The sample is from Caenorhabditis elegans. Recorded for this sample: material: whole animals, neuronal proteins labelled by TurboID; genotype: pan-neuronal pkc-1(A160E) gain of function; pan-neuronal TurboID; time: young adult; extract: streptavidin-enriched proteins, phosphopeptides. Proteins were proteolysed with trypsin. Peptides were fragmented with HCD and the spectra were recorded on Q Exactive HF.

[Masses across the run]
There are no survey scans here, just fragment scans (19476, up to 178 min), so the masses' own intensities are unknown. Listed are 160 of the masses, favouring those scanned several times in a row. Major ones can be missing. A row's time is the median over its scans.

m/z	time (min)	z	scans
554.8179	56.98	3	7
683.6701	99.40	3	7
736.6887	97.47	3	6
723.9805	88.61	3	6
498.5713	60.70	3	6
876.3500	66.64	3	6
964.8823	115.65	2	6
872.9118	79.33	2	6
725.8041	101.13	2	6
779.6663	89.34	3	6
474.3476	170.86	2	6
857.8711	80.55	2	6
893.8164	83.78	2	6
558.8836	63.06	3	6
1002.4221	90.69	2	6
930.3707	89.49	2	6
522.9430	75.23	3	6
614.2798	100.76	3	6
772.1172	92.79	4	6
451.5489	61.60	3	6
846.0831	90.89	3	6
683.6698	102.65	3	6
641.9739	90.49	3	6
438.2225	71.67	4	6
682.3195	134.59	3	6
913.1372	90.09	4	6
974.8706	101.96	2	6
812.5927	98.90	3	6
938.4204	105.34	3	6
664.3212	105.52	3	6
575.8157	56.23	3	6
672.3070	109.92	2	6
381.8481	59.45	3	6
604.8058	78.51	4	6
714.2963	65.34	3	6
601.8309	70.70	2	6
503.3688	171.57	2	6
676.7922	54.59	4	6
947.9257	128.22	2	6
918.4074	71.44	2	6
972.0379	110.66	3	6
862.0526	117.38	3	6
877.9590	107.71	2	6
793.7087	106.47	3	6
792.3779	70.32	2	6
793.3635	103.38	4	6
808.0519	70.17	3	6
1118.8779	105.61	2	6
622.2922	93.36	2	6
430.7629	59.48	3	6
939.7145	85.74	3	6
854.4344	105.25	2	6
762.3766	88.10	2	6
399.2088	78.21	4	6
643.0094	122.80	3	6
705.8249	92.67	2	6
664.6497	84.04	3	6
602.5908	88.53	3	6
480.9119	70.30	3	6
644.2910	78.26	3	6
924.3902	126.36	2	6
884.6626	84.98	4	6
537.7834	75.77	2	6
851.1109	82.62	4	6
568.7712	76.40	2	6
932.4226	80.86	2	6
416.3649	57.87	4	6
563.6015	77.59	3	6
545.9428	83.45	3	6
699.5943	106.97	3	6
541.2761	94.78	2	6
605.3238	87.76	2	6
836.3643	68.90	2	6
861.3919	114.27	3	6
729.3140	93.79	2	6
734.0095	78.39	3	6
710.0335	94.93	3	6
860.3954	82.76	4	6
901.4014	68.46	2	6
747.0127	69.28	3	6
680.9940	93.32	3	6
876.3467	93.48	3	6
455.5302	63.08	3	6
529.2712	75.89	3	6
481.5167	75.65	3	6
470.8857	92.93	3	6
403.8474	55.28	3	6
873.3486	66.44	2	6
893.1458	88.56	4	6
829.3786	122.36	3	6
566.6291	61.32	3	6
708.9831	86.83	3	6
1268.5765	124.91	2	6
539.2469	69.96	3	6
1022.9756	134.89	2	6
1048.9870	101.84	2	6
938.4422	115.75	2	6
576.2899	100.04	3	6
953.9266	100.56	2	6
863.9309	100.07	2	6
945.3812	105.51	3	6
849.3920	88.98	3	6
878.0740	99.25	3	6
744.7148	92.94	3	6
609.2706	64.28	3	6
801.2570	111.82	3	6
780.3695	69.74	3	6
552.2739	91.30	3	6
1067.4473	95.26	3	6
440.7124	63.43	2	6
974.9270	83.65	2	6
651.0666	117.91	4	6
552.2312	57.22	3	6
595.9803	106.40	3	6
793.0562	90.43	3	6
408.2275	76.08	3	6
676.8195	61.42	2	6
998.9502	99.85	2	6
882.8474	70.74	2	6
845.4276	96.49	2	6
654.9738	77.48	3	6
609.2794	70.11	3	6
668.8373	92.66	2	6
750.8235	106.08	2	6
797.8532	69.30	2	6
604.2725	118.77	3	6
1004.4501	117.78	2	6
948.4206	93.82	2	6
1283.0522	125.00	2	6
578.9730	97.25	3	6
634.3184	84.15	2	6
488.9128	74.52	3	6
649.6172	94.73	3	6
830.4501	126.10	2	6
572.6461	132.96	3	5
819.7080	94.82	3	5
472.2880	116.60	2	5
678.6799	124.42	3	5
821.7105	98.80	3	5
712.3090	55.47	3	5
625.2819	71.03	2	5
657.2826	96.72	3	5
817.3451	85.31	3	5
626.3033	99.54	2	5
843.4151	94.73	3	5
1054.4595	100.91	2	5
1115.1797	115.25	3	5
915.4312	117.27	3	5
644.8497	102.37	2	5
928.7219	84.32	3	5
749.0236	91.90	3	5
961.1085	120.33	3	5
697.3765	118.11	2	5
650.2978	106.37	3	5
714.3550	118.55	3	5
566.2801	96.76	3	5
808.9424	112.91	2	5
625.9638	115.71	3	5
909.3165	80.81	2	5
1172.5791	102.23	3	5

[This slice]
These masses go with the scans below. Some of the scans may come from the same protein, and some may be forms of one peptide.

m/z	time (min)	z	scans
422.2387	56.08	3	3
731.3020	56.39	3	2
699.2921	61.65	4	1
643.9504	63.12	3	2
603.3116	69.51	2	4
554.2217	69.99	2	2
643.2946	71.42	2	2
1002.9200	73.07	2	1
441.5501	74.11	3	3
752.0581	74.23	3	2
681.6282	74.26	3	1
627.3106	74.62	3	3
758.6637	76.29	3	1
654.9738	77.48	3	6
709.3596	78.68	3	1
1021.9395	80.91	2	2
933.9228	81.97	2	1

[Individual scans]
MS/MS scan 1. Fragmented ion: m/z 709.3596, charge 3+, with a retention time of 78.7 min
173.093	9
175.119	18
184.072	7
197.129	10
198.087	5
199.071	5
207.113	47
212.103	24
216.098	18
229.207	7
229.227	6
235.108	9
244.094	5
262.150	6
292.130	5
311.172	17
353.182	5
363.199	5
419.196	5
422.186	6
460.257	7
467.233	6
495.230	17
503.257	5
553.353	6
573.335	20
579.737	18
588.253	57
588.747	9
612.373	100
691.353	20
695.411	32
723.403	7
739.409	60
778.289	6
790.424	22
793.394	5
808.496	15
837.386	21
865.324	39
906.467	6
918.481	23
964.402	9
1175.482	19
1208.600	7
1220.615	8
Suggested sequence: ATQGHPVVQSSQIT(+79.97)PPISAK
Match confidence: 90%
From: Solute carrier family 25 member 46 (slc-25a46, Q9U2J0)
Peak annotations:
173.093	9	b2
175.119	18	unknown
184.072	7	unknown
197.129	10	unknown
198.087	5	unknown
199.071	5	unknown
207.113	47	unknown
212.103	24	unknown
216.098	18	unknown
229.207	7	unknown
229.227	6	unknown
235.108	9	unknown
244.094	5	unknown
262.150	6	unknown
292.130	5	unknown
311.172	17	unknown
353.182	5	unknown
363.199	5	unknown
419.196	5	unknown
422.186	6	unknown
460.257	7	unknown
467.233	6	unknown
495.230	17	b5
503.257	5	b10^2
553.353	6	unknown
573.335	20	unknown
579.737	18	unknown
588.253	57	unknown
588.747	9	unknown
612.373	100	y6
691.353	20	b7
695.411	32	y7-98
723.403	7	unknown
739.409	60	unknown
778.289	6	unknown
790.424	22	b8
793.394	5	y7
808.496	15	y8-98
837.386	21	unknown
865.324	39	unknown
906.467	6	y8
918.481	23	b9
964.402	9	unknown
1175.482	19	unknown
1208.600	7	y11
1220.615	8	b12

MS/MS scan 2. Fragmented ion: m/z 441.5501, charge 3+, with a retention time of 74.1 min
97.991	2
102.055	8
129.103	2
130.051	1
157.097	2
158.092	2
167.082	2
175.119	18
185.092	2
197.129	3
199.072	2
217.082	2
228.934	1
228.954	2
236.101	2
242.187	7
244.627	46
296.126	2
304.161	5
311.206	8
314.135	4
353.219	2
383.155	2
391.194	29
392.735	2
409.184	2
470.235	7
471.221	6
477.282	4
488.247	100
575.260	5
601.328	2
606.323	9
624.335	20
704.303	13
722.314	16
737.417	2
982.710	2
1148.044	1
Suggested sequence: KLS(+79.97)PSELPSER
Match confidence: 99%
From: C2 domain-containing protein (snt-4, P91493)
Peak annotations:
97.991	2	unknown
102.055	8	immonium E
129.103	2	unknown
130.051	1	unknown
157.097	2	internal PS-28
158.092	2	y1-17
167.082	2	internal PS-18
175.119	18	y1
185.092	2	internal PS
197.129	3	unknown
199.072	2	internal SE-18
217.082	2	internal SE
228.934	1	unknown
228.954	2	unknown
236.101	2	unknown
242.187	7	b2
244.627	46	y4^2
296.126	2	internal PSE-18
304.161	5	y2
311.206	8	b3-98
314.135	4	internal PSE
353.219	2	unknown
383.155	2	unknown
391.194	29	y3
392.735	2	unknown
409.184	2	b3
470.235	7	y4-18
471.221	6	y4-17
477.282	4	unknown
488.247	100	y4
575.260	5	b5-18
601.328	2	y5
606.323	9	unknown
624.335	20	b6-98
704.303	13	b6-18
722.314	16	b6
737.417	2	b7-98
982.710	2	unknown
1148.044	1	unknown

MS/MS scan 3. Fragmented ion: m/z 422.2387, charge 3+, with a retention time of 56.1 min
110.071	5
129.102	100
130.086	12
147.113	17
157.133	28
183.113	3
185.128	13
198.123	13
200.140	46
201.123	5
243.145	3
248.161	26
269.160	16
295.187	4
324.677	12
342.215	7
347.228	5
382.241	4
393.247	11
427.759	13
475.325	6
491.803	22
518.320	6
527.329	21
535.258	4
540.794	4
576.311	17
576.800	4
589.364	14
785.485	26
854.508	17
Suggested sequence: IAKS(+79.97)PVNKVTK
Match confidence: 99%
From: Histone H1.4 (hil-4, O17536)
Peak annotations:
110.071	5	unknown
129.102	100	y1-18
130.086	12	y1-17
147.113	17	y1
157.133	28	a2
183.113	3	internal VT-18
185.128	13	b2
198.123	13	unknown
200.140	46	internal AK
201.123	5	internal VT
243.145	3	internal NK
248.161	26	y2
269.160	16	unknown
295.187	4	y5^2
324.677	12	unknown
342.215	7	internal VNK
347.228	5	y3
382.241	4	b4-98
393.247	11	y7^2
427.759	13	y8-98^2
475.325	6	y4
491.803	22	y9-98^2
518.320	6	unknown
527.329	21	unknown
535.258	4	unknown
540.794	4	y9^2
576.311	17	y10^2
576.800	4	unknown
589.364	14	y5
785.485	26	y7
854.508	17	y8-98

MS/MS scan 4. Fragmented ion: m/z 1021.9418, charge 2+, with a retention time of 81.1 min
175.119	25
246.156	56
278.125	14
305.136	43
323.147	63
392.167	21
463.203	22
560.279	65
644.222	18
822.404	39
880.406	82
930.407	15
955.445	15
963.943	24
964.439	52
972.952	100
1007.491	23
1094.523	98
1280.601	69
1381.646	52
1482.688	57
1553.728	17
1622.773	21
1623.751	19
Suggested sequence: NAHS(+79.97)ATTWSGQYVGGAEAR
Match confidence: 99%
From: Streptavidin (P22629, Streptomyces avidinii), a common contaminant
Peak annotations:
175.119	25	y1
246.156	56	y2
278.125	14	unknown
305.136	43	b3-18
323.147	63	b3
392.167	21	b4-98
463.203	22	b5-98
560.279	65	y6
644.222	18	b6-18
822.404	39	y8
880.406	82	y17-98^2
930.407	15	unknown
955.445	15	unknown
963.943	24	unknown
964.439	52	unknown
972.952	100	p-98^2
1007.491	23	y10
1094.523	98	y11
1280.601	69	y12
1381.646	52	y13
1482.688	57	y14
1553.728	17	y15
1622.773	21	y16-98
1623.751	19	unknown

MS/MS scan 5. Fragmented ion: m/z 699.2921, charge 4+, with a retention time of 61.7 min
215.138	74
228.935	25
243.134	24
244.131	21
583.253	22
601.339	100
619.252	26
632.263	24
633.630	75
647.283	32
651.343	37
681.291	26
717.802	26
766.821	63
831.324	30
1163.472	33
Suggested sequence: LEDKDDDQHS(+79.97)AVVVGENSEHSM(+15.99)EK
Match confidence: 85%
Runners-up: something else 15%
From: Multidrug resistance-associated protein 5 (mrp-5, G5EE72)
Peak annotations:
215.138	74	a2
228.935	25	unknown
243.134	24	b2
244.131	21	internal DK
583.253	22	unknown
601.339	100	unknown
619.252	26	unknown
632.263	24	unknown
633.630	75	unknown
647.283	32	y5
651.343	37	unknown
681.291	26	y12^2
717.802	26	unknown
766.821	63	b13^2
831.324	30	b7
1163.472	33	y10

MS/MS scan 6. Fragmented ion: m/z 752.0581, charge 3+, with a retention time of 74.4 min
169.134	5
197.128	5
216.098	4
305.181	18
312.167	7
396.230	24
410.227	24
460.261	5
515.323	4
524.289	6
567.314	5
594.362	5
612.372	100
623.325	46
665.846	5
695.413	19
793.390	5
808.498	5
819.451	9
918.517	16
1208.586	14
Compared with scan 1, the neutral mass is about 128.10 Da heavier. The peaks in common include scan 1's y6, y7 and y11. Moved by the same mass, divided by the ion's charge: that scan's b5 to 623.325 (b6 here), b7 to 819.451 (b8 here), b8 to 918.517 (b9 here), b10^2 to 567.314 (b11^2 here).
Suggested sequence: KATQGHPVVQSSQIT(+79.97)PPISAK
Match confidence: 95%
From: Solute carrier family 25 member 46 (slc-25a46, Q9U2J0)
Peak annotations:
169.134	5	internal PV-28
197.128	5	internal PV
216.098	4	internal QS
305.181	18	y3
312.167	7	b6^2
396.230	24	unknown
410.227	24	b8^2
460.261	5	unknown
515.323	4	y5
524.289	6	unknown
567.314	5	b11^2
594.362	5	y6-18
612.372	100	y6
623.325	46	b6
665.846	5	b13-18^2
695.413	19	y7-98
793.390	5	y7
808.498	5	y8-98
819.451	9	b8
918.517	16	b9
1208.586	14	y11

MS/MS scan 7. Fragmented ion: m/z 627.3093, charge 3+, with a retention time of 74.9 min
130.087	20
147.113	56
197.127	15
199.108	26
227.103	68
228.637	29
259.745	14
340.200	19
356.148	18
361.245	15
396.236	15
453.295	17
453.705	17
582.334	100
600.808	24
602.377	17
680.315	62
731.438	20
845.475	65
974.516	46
Suggested sequence: RKS(+79.97)VEPEENELQTIK
Match confidence: 99%
From: Hyccin (CELE_D1069.3, Q6A586)
Peak annotations:
130.087	20	y1-17
147.113	56	y1
197.127	15	unknown
199.108	26	internal EP-28
227.103	68	internal EP
228.637	29	unknown
259.745	14	unknown
340.200	19	b6-98^2
356.148	18	internal EPE
361.245	15	y3
396.236	15	unknown
453.295	17	b4-98
453.705	17	b7^2
582.334	100	b5-98
600.808	24	y10^2
602.377	17	unknown
680.315	62	b5
731.438	20	y6
845.475	65	y7
974.516	46	y8

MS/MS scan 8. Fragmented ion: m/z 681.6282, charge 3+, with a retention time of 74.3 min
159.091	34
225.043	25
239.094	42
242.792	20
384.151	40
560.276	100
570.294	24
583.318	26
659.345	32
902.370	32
Suggested sequence: NAHSATTWSGQY(+79.97)VGGAEAR
Match confidence: 35%
Runners-up: NAHS(+79.97)ATTWSGQYVGGAEAR 10%; NAHSATTWS(+79.97)GQYVGGAEAR 5%; NAHSATT(+79.97)WSGQYVGGAEAR 5%; something else 45%
From: Streptavidin (P22629, Streptomyces avidinii), a common contaminant, if the peptide is right
Peak annotations (best match):
159.091	34	immonium W
225.043	25	unknown
239.094	42	unknown
242.792	20	unknown
384.151	40	unknown
560.276	100	y6
570.294	24	unknown
583.318	26	unknown
659.345	32	y7
902.370	32	y8

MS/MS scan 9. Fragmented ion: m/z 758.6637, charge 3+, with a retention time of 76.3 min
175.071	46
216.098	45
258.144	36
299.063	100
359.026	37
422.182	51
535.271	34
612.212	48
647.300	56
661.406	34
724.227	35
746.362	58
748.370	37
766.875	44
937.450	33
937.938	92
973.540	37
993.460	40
Suggested sequence: SSQGS(+79.97)SQESDDIVKVENEQK
Match confidence: 55%
Runners-up: SSQGSS(+79.97)QESDDIVKVENEQK 30%; something else 15%
From: Multidrug resistance-associated protein 5 (mrp-5, G5EE72)
Peak annotations (best match):
175.071	46	b2
216.098	45	internal SQ
258.144	36	y2-17
299.063	100	unknown
359.026	37	unknown
422.182	51	unknown
535.271	34	unknown
612.212	48	unknown
647.300	56	y5
661.406	34	unknown
724.227	35	b7-18
746.362	58	y6
748.370	37	unknown
766.875	44	y13^2
937.450	33	y17-98^2
937.938	92	unknown
973.540	37	y8
993.460	40	unknown

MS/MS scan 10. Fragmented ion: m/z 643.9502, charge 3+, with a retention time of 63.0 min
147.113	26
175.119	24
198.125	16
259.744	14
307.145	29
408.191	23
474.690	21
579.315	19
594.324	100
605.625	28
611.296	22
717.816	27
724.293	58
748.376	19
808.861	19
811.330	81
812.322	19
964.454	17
Suggested sequence: KS(+79.97)SLSQIASHSGGSDTC(+57.02)K
Match confidence: 60%
Runners-up: KSS(+79.97)LSQIASHSGGSDTC(+57.02)K 20%; KSSLS(+79.97)QIASHSGGSDTC(+57.02)K 5%; something else 15%
From: Nuclear Hormone Receptor family (nhr-119, G4SCE4)
Peak annotations (best match):
147.113	26	y1
175.119	24	unknown
198.125	16	b2-98
259.744	14	unknown
307.145	29	y2
408.191	23	y3
474.690	21	y9^2
579.315	19	unknown
594.324	100	unknown
605.625	28	unknown
611.296	22	p-98^3
717.816	27	y14^2
724.293	58	y7
748.376	19	unknown
808.861	19	unknown
811.330	81	y8
812.322	19	unknown
964.454	17	b9-18

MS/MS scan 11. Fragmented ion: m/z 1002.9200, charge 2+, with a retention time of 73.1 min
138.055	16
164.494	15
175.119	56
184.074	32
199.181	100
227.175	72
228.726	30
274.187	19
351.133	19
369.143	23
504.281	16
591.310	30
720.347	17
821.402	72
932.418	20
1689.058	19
Suggested sequence: LLESSDDS(+79.97)QETESTEVR
Match confidence: 40%
Runners-up: LLESS(+79.97)DDSQETESTEVR 30%; LLES(+79.97)SDDSQETESTEVR 20%
From: ATP-dependent RNA helicase (CELE_F55F8.2, P91340)
Peak annotations (best match):
138.055	16	unknown
164.494	15	unknown
175.119	56	y1
184.074	32	unknown
199.181	100	a2
227.175	72	b2
228.726	30	unknown
274.187	19	y2
351.133	19	unknown
369.143	23	unknown
504.281	16	y4
591.310	30	y5
720.347	17	y6
821.402	72	y7
932.418	20	y8-18
1689.058	19	unknown

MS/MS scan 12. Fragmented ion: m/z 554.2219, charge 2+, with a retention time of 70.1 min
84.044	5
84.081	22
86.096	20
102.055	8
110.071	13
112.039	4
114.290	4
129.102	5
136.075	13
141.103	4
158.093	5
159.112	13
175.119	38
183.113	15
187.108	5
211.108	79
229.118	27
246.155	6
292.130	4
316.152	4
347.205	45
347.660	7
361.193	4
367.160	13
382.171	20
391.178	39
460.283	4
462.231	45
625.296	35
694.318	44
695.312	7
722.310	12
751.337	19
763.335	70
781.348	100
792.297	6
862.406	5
Suggested sequence: (+42.01)-SVSS(+79.97)YDTAR
Match confidence: 99%
From: Amino acid transporter transmembrane domain-containing protein (slc-36.2, G4SQY7)
Peak annotations:
84.044	5	unknown
84.081	22	unknown
86.096	20	unknown
102.055	8	a1
110.071	13	unknown
112.039	4	unknown
114.290	4	unknown
129.102	5	unknown
136.075	13	immonium Y
141.103	4	unknown
158.093	5	y1-17
159.112	13	internal VS-28
175.119	38	y1
183.113	15	unknown
187.108	5	internal VS
211.108	79	b2-18
229.118	27	b2
246.155	6	y2
292.130	4	unknown
316.152	4	b3
347.205	45	y3
347.660	7	y6-98^2
361.193	4	unknown
367.160	13	unknown
382.171	20	unknown
391.178	39	y7-98^2
460.283	4	unknown
462.231	45	y4
625.296	35	y5
694.318	44	y6-98
695.312	7	unknown
722.310	12	unknown
751.337	19	unknown
763.335	70	unknown
781.348	100	y7-98
792.297	6	y6
862.406	5	unknown

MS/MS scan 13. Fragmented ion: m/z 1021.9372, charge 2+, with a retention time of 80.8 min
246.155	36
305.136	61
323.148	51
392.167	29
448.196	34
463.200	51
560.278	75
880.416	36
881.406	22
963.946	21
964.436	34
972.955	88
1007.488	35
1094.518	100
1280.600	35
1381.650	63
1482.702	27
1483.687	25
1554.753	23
The same precursor as scan 4 and at about the same time. The peaks in common include that scan's b3, y2, y6, y10, y11, y12, y13 and y14.
Suggested sequence: NAHS(+79.97)ATTWSGQYVGGAEAR
Match confidence: 98%
From: Streptavidin (P22629, Streptomyces avidinii), a common contaminant
Peak annotations:
246.155	36	y2
305.136	61	b3-18
323.148	51	b3
392.167	29	b4-98
448.196	34	unknown
463.200	51	b5-98
560.278	75	y6
880.416	36	y17-98^2
881.406	22	unknown
963.946	21	unknown
964.436	34	unknown
972.955	88	p-98^2
1007.488	35	y10
1094.518	100	y11
1280.600	35	y12
1381.650	63	y13
1482.702	27	y14
1483.687	25	unknown
1554.753	23	unknown

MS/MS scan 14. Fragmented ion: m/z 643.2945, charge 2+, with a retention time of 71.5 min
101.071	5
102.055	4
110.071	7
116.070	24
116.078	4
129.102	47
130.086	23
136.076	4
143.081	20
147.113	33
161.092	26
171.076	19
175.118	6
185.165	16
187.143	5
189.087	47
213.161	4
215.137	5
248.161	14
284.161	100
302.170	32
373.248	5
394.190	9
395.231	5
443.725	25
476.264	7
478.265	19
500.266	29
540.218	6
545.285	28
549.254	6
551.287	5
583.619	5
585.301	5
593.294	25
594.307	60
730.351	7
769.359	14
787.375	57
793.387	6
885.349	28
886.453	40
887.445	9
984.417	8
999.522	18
Suggested sequence: STLVGHDT(+79.97)FTK
Match confidence: 99%
From: Streptavidin (P22629, Streptomyces avidinii), a common contaminant
Peak annotations:
101.071	5	unknown
102.055	4	unknown
110.071	7	immonium H
116.070	24	unknown
116.078	4	unknown
129.102	47	y1-18
130.086	23	y1-17
136.076	4	unknown
143.081	20	unknown
147.113	33	y1
161.092	26	a2
171.076	19	b2-18
175.118	6	unknown
185.165	16	internal LV-28
187.143	5	internal TL-28
189.087	47	b2
213.161	4	internal LV
215.137	5	internal TL
248.161	14	y2
284.161	100	b3-18
302.170	32	b3
373.248	5	unknown
394.190	9	y7-98^2
395.231	5	y3
443.725	25	y8-98^2
476.264	7	unknown
478.265	19	y4-98
500.266	29	y9-98^2
540.218	6	unknown
545.285	28	unknown
549.254	6	y9^2
551.287	5	unknown
583.619	5	unknown
585.301	5	unknown
593.294	25	y5-98
594.307	60	p-98^2
730.351	7	y6-98
769.359	14	unknown
787.375	57	y7-98
793.387	6	b8-98
885.349	28	y7
886.453	40	unknown
887.445	9	unknown
984.417	8	y8
999.522	18	y9-98

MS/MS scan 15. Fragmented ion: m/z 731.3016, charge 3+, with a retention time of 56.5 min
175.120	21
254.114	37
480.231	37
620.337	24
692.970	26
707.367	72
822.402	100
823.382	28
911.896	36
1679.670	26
Suggested sequence: T(+79.97)TSMDKNNSSSHDSSSGTLR
Match confidence: 30%
Runners-up: TTS(+79.97)MDKNNSSSHDSSSGTLR 30%; TT(+79.97)SMDKNNSSSHDSSSGTLR 15%; TTSMDKNNS(+79.97)SSHDSSSGTLR 10%; something else 15%
From: Mitogen-activated protein kinase 15 (mapk-15, Q11179), if the peptide is right
Peak annotations (best match):
175.120	21	y1
254.114	37	unknown
480.231	37	y9^2
620.337	24	y6
692.970	26	unknown
707.367	72	y7
822.402	100	y8
823.382	28	unknown
911.896	36	y17^2
1679.670	26	unknown

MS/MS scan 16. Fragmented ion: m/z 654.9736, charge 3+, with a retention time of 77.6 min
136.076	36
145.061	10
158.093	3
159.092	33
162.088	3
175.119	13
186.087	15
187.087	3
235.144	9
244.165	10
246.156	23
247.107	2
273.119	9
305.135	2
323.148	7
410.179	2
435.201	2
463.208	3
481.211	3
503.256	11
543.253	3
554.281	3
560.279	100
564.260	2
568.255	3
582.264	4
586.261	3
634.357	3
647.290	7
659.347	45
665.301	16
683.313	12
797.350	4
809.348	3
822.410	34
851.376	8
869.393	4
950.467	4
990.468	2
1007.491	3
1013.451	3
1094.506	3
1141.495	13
Against scan 13, the neutral mass is about 79.96 Da lighter. Shared peaks include that scan's b3, y2, y6 and y10.
Suggested sequence: NAHSATTWSGQYVGGAEAR
Match confidence: 99%
From: Streptavidin (P22629, Streptomyces avidinii), a common contaminant
Peak annotations:
136.076	36	immonium Y
145.061	10	internal SG
158.093	3	a2
159.092	33	immonium W
162.088	3	unknown
175.119	13	y1
186.087	15	b2
187.087	3	unknown
235.144	9	unknown
244.165	10	unknown
246.156	23	y2
247.107	2	unknown
273.119	9	internal SGQ
305.135	2	b3-18
323.148	7	b3
410.179	2	b4
435.201	2	b8^2
463.208	3	b5-18
481.211	3	b5
503.256	11	y5
543.253	3	y6-17
554.281	3	unknown
560.279	100	y6
564.260	2	b6-18
568.255	3	unknown
582.264	4	b6
586.261	3	unknown
634.357	3	unknown
647.290	7	unknown
659.347	45	y7
665.301	16	b7-18
683.313	12	b7
797.350	4	unknown
809.348	3	unknown
822.410	34	y8
851.376	8	b8-18
869.393	4	b8
950.467	4	y9
990.468	2	y10-17
1007.491	3	y10
1013.451	3	b10
1094.506	3	unknown
1141.495	13	b11

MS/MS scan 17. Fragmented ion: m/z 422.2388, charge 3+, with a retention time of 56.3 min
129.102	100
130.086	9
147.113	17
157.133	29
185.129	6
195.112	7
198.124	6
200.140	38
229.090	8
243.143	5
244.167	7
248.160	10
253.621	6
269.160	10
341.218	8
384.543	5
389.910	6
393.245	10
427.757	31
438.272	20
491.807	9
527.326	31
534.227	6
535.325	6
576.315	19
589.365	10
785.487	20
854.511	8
The same precursor as scan 3 and at about the same time. The peaks in common include that scan's b2, y1, y2, y5, y7, y7^2 and y10^2.
Suggested sequence: IAKS(+79.97)PVNKVTK
Match confidence: 99%
From: Histone H1.4 (hil-4, O17536)
Peak annotations:
129.102	100	y1-18
130.086	9	y1-17
147.113	17	y1
157.133	29	a2
185.129	6	b2
195.112	7	unknown
198.124	6	unknown
200.140	38	internal AK
229.090	8	unknown
243.143	5	internal NK
244.167	7	unknown
248.160	10	y2
253.621	6	unknown
269.160	10	unknown
341.218	8	unknown
384.543	5	y10^3
389.910	6	unknown
393.245	10	y7^2
427.757	31	y8-98^2
438.272	20	unknown
491.807	9	y9-98^2
527.326	31	y10-98^2
534.227	6	unknown
535.325	6	unknown
576.315	19	y10^2
589.365	10	y5
785.487	20	y7
854.511	8	y8-98

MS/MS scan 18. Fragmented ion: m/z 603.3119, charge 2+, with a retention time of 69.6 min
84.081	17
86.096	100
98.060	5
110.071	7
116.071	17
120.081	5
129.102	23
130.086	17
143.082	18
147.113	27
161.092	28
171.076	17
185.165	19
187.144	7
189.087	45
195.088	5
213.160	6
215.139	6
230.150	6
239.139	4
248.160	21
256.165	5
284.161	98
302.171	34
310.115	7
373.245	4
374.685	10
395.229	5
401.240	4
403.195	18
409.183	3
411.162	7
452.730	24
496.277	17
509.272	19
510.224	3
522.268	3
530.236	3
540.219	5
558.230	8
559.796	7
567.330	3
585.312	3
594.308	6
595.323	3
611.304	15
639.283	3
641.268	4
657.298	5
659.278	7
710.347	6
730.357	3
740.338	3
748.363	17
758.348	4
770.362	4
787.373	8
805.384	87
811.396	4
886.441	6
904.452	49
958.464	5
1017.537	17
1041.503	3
Relative to scan 14, the neutral mass is about 79.97 Da lighter. The peaks in common include scan 14's b2, b3, y1, y2 and y3. Moved by the same mass, divided by the ion's charge: that scan's y7 to 805.384, y8 to 904.452, y9^2 to 509.272.
Suggested sequence: STLVGHDTFTK
Match confidence: 99%
From: Streptavidin (P22629, Streptomyces avidinii), a common contaminant
Peak annotations:
84.081	17	immonium K-17
86.096	100	immonium L/I
98.060	5	unknown
110.071	7	immonium H
116.071	17	unknown
120.081	5	immonium F
129.102	23	y1-18
130.086	17	y1-17
143.082	18	unknown
147.113	27	y1
161.092	28	a2
171.076	17	b2-18
185.165	19	internal LV-28
187.144	7	internal TL-28
189.087	45	b2
195.088	5	internal GH
213.160	6	internal LV
215.139	6	internal TL
230.150	6	y2-18
239.139	4	unknown
248.160	21	y2
256.165	5	unknown
284.161	98	b3-18
302.171	34	b3
310.115	7	internal GHD
373.245	4	a4
374.685	10	y6^2
395.229	5	y3
401.240	4	b4
403.195	18	y7^2
409.183	3	internal VGHD
411.162	7	internal GHDT
452.730	24	y8^2
496.277	17	y4
509.272	19	y9^2
510.224	3	unknown
522.268	3	unknown
530.236	3	unknown
540.219	5	unknown
558.230	8	unknown
559.796	7	y10^2
567.330	3	unknown
585.312	3	unknown
594.308	6	p-18^2
595.323	3	b6
611.304	15	y5
639.283	3	unknown
641.268	4	unknown
657.298	5	unknown
659.278	7	unknown
710.347	6	b7
730.357	3	y6-18
740.338	3	unknown
748.363	17	y6
758.348	4	unknown
770.362	4	unknown
787.373	8	y7-18
805.384	87	y7
811.396	4	b8
886.441	6	y8-18
904.452	49	y8
958.464	5	b9
1017.537	17	y9
1041.503	3	b10-18

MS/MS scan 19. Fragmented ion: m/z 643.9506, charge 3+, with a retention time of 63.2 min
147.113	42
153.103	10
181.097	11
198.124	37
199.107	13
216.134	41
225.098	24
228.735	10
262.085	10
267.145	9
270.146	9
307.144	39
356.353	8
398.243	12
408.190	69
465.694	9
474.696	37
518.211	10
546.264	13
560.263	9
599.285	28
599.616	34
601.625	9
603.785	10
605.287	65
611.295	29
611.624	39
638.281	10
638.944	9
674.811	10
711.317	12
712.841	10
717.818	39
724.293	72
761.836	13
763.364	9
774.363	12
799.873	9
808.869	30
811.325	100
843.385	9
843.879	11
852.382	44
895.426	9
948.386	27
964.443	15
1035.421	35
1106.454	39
Suggested sequence: KSS(+79.97)LSQIASHSGGSDTC(+57.02)K
Match confidence: 90%
Runners-up: KS(+79.97)SLSQIASHSGGSDTC(+57.02)K 5%
From: Nuclear Hormone Receptor family (nhr-119, G4SCE4)
Peak annotations (best match):
147.113	42	y1
153.103	10	unknown
181.097	11	unknown
198.124	37	b2-18
199.107	13	b2-17
216.134	41	b2
225.098	24	internal SH
228.735	10	unknown
262.085	10	internal TC(+57.02)
267.145	9	unknown
270.146	9	unknown
307.144	39	y2
356.353	8	unknown
398.243	12	b4-98
408.190	69	y3
465.694	9	y9-18^2
474.696	37	y9^2
518.211	10	y10^2
546.264	13	unknown
560.263	9	b10^2
599.285	28	unknown
599.616	34	unknown
601.625	9	unknown
603.785	10	b11^2
605.287	65	unknown
611.295	29	p-98^3
611.624	39	p-98^3 isotope
638.281	10	p-17^3
638.944	9	unknown
674.811	10	unknown
711.317	12	b6
712.841	10	b15-98^2
717.818	39	y14^2
724.293	72	y7
761.836	13	b15^2
763.364	9	b16-98^2
774.363	12	y15^2
799.873	9	unknown
808.869	30	y16-98^2
811.325	100	y8
843.385	9	b17-98^2
843.879	11	b17-98^2 isotope
852.382	44	y17-98^2
895.426	9	b8
948.386	27	y9
964.443	15	b9-18
1035.421	35	y10
1106.454	39	y11

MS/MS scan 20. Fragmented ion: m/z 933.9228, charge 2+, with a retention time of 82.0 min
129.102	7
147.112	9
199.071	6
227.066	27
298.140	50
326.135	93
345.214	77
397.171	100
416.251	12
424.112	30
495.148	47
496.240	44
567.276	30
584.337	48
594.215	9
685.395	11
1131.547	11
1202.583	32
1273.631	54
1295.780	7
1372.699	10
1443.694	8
Suggested sequence: (+42.01)-S(+79.97)DVAVAADTTETPAAPTK
Match confidence: 99%
From: Histone H1.4 (hil-4, O17536)
Peak annotations:
129.102	7	y1-18
147.112	9	y1
199.071	6	unknown
227.066	27	b2-98
298.140	50	unknown
326.135	93	b3-98
345.214	77	y3
397.171	100	b4-98
416.251	12	y4
424.112	30	b3
495.148	47	b4
496.240	44	b5-98
567.276	30	b6-98
584.337	48	y6
594.215	9	b5
685.395	11	y7
1131.547	11	y11
1202.583	32	y12
1273.631	54	y13
1295.780	7	unknown
1372.699	10	y14
1443.694	8	unknown

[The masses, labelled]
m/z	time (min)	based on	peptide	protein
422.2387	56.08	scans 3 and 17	IAKS(+79.97)PVNKVTK	hil-4
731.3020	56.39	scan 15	T(+79.97)TSMDKNNSSSHDSSSGTLR (only a guess)	mapk-15, if the peptide is right
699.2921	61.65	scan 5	LEDKDDDQHS(+79.97)AVVVGENSEHSM(+15.99)EK	mrp-5
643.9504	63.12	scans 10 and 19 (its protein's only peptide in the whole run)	KSS(+79.97)LSQIASHSGGSDTC(+57.02)K (site uncertain)	nhr-119 (rests on one peptide)
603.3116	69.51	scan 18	STLVGHDTFTK	Streptavidin (P22629) of Streptomyces avidinii, a contaminant
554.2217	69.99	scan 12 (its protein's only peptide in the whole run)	(+42.01)-SVSS(+79.97)YDTAR	slc-36.2 (rests on one peptide)
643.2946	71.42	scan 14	STLVGHDT(+79.97)FTK	Streptavidin (P22629) of Streptomyces avidinii, a contaminant
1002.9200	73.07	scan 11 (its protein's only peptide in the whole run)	LLESSDDS(+79.97)QETESTEVR (site uncertain)	ATP-dependent RNA helicase (P91340) (rests on one peptide)
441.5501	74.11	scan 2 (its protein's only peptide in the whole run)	KLS(+79.97)PSELPSER	snt-4 (rests on one peptide)
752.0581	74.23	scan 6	KATQGHPVVQSSQIT(+79.97)PPISAK	slc-25a46
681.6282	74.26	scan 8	NAHSATTWSGQY(+79.97)VGGAEAR (only a guess)	Streptavidin (P22629) of Streptomyces avidinii, a contaminant, if the peptide is right
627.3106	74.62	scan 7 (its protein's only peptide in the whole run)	RKS(+79.97)VEPEENELQTIK	Hyccin (Q6A586) (rests on one peptide)
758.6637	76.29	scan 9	SSQGS(+79.97)SQESDDIVKVENEQK (site uncertain)	mrp-5
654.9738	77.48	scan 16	NAHSATTWSGQYVGGAEAR	Streptavidin (P22629) of Streptomyces avidinii, a contaminant
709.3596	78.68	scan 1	ATQGHPVVQSSQIT(+79.97)PPISAK	slc-25a46
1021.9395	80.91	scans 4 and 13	NAHS(+79.97)ATTWSGQYVGGAEAR	Streptavidin (P22629) of Streptomyces avidinii, a contaminant
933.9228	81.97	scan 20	(+42.01)-S(+79.97)DVAVAADTTETPAAPTK	hil-4

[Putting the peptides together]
- Scans 1 and 6: 2 peptides of Solute carrier family 25 member 46 (slc-25a46, Q9U2J0). These scans cover residues 385-405 of its 500 residues.
- Scans 3, 17 and 20: 2 peptides of Histone H1.4 (hil-4, O17536). These scans cover residues 2-19 and 209-219 of its 253 residues.
- Scans 4, 13, 14, 16 and 18: 2 peptides of Streptavidin (P22629, Streptomyces avidinii), a common contaminant. These scans cover residues 109-127 and 146-156 of its 183 residues. Scan 8 may belong here too.
- Scans 5 and 9: 2 peptides of Multidrug resistance-associated protein 5 (mrp-5, G5EE72). These scans cover residues 1348-1391 of its 1427 residues.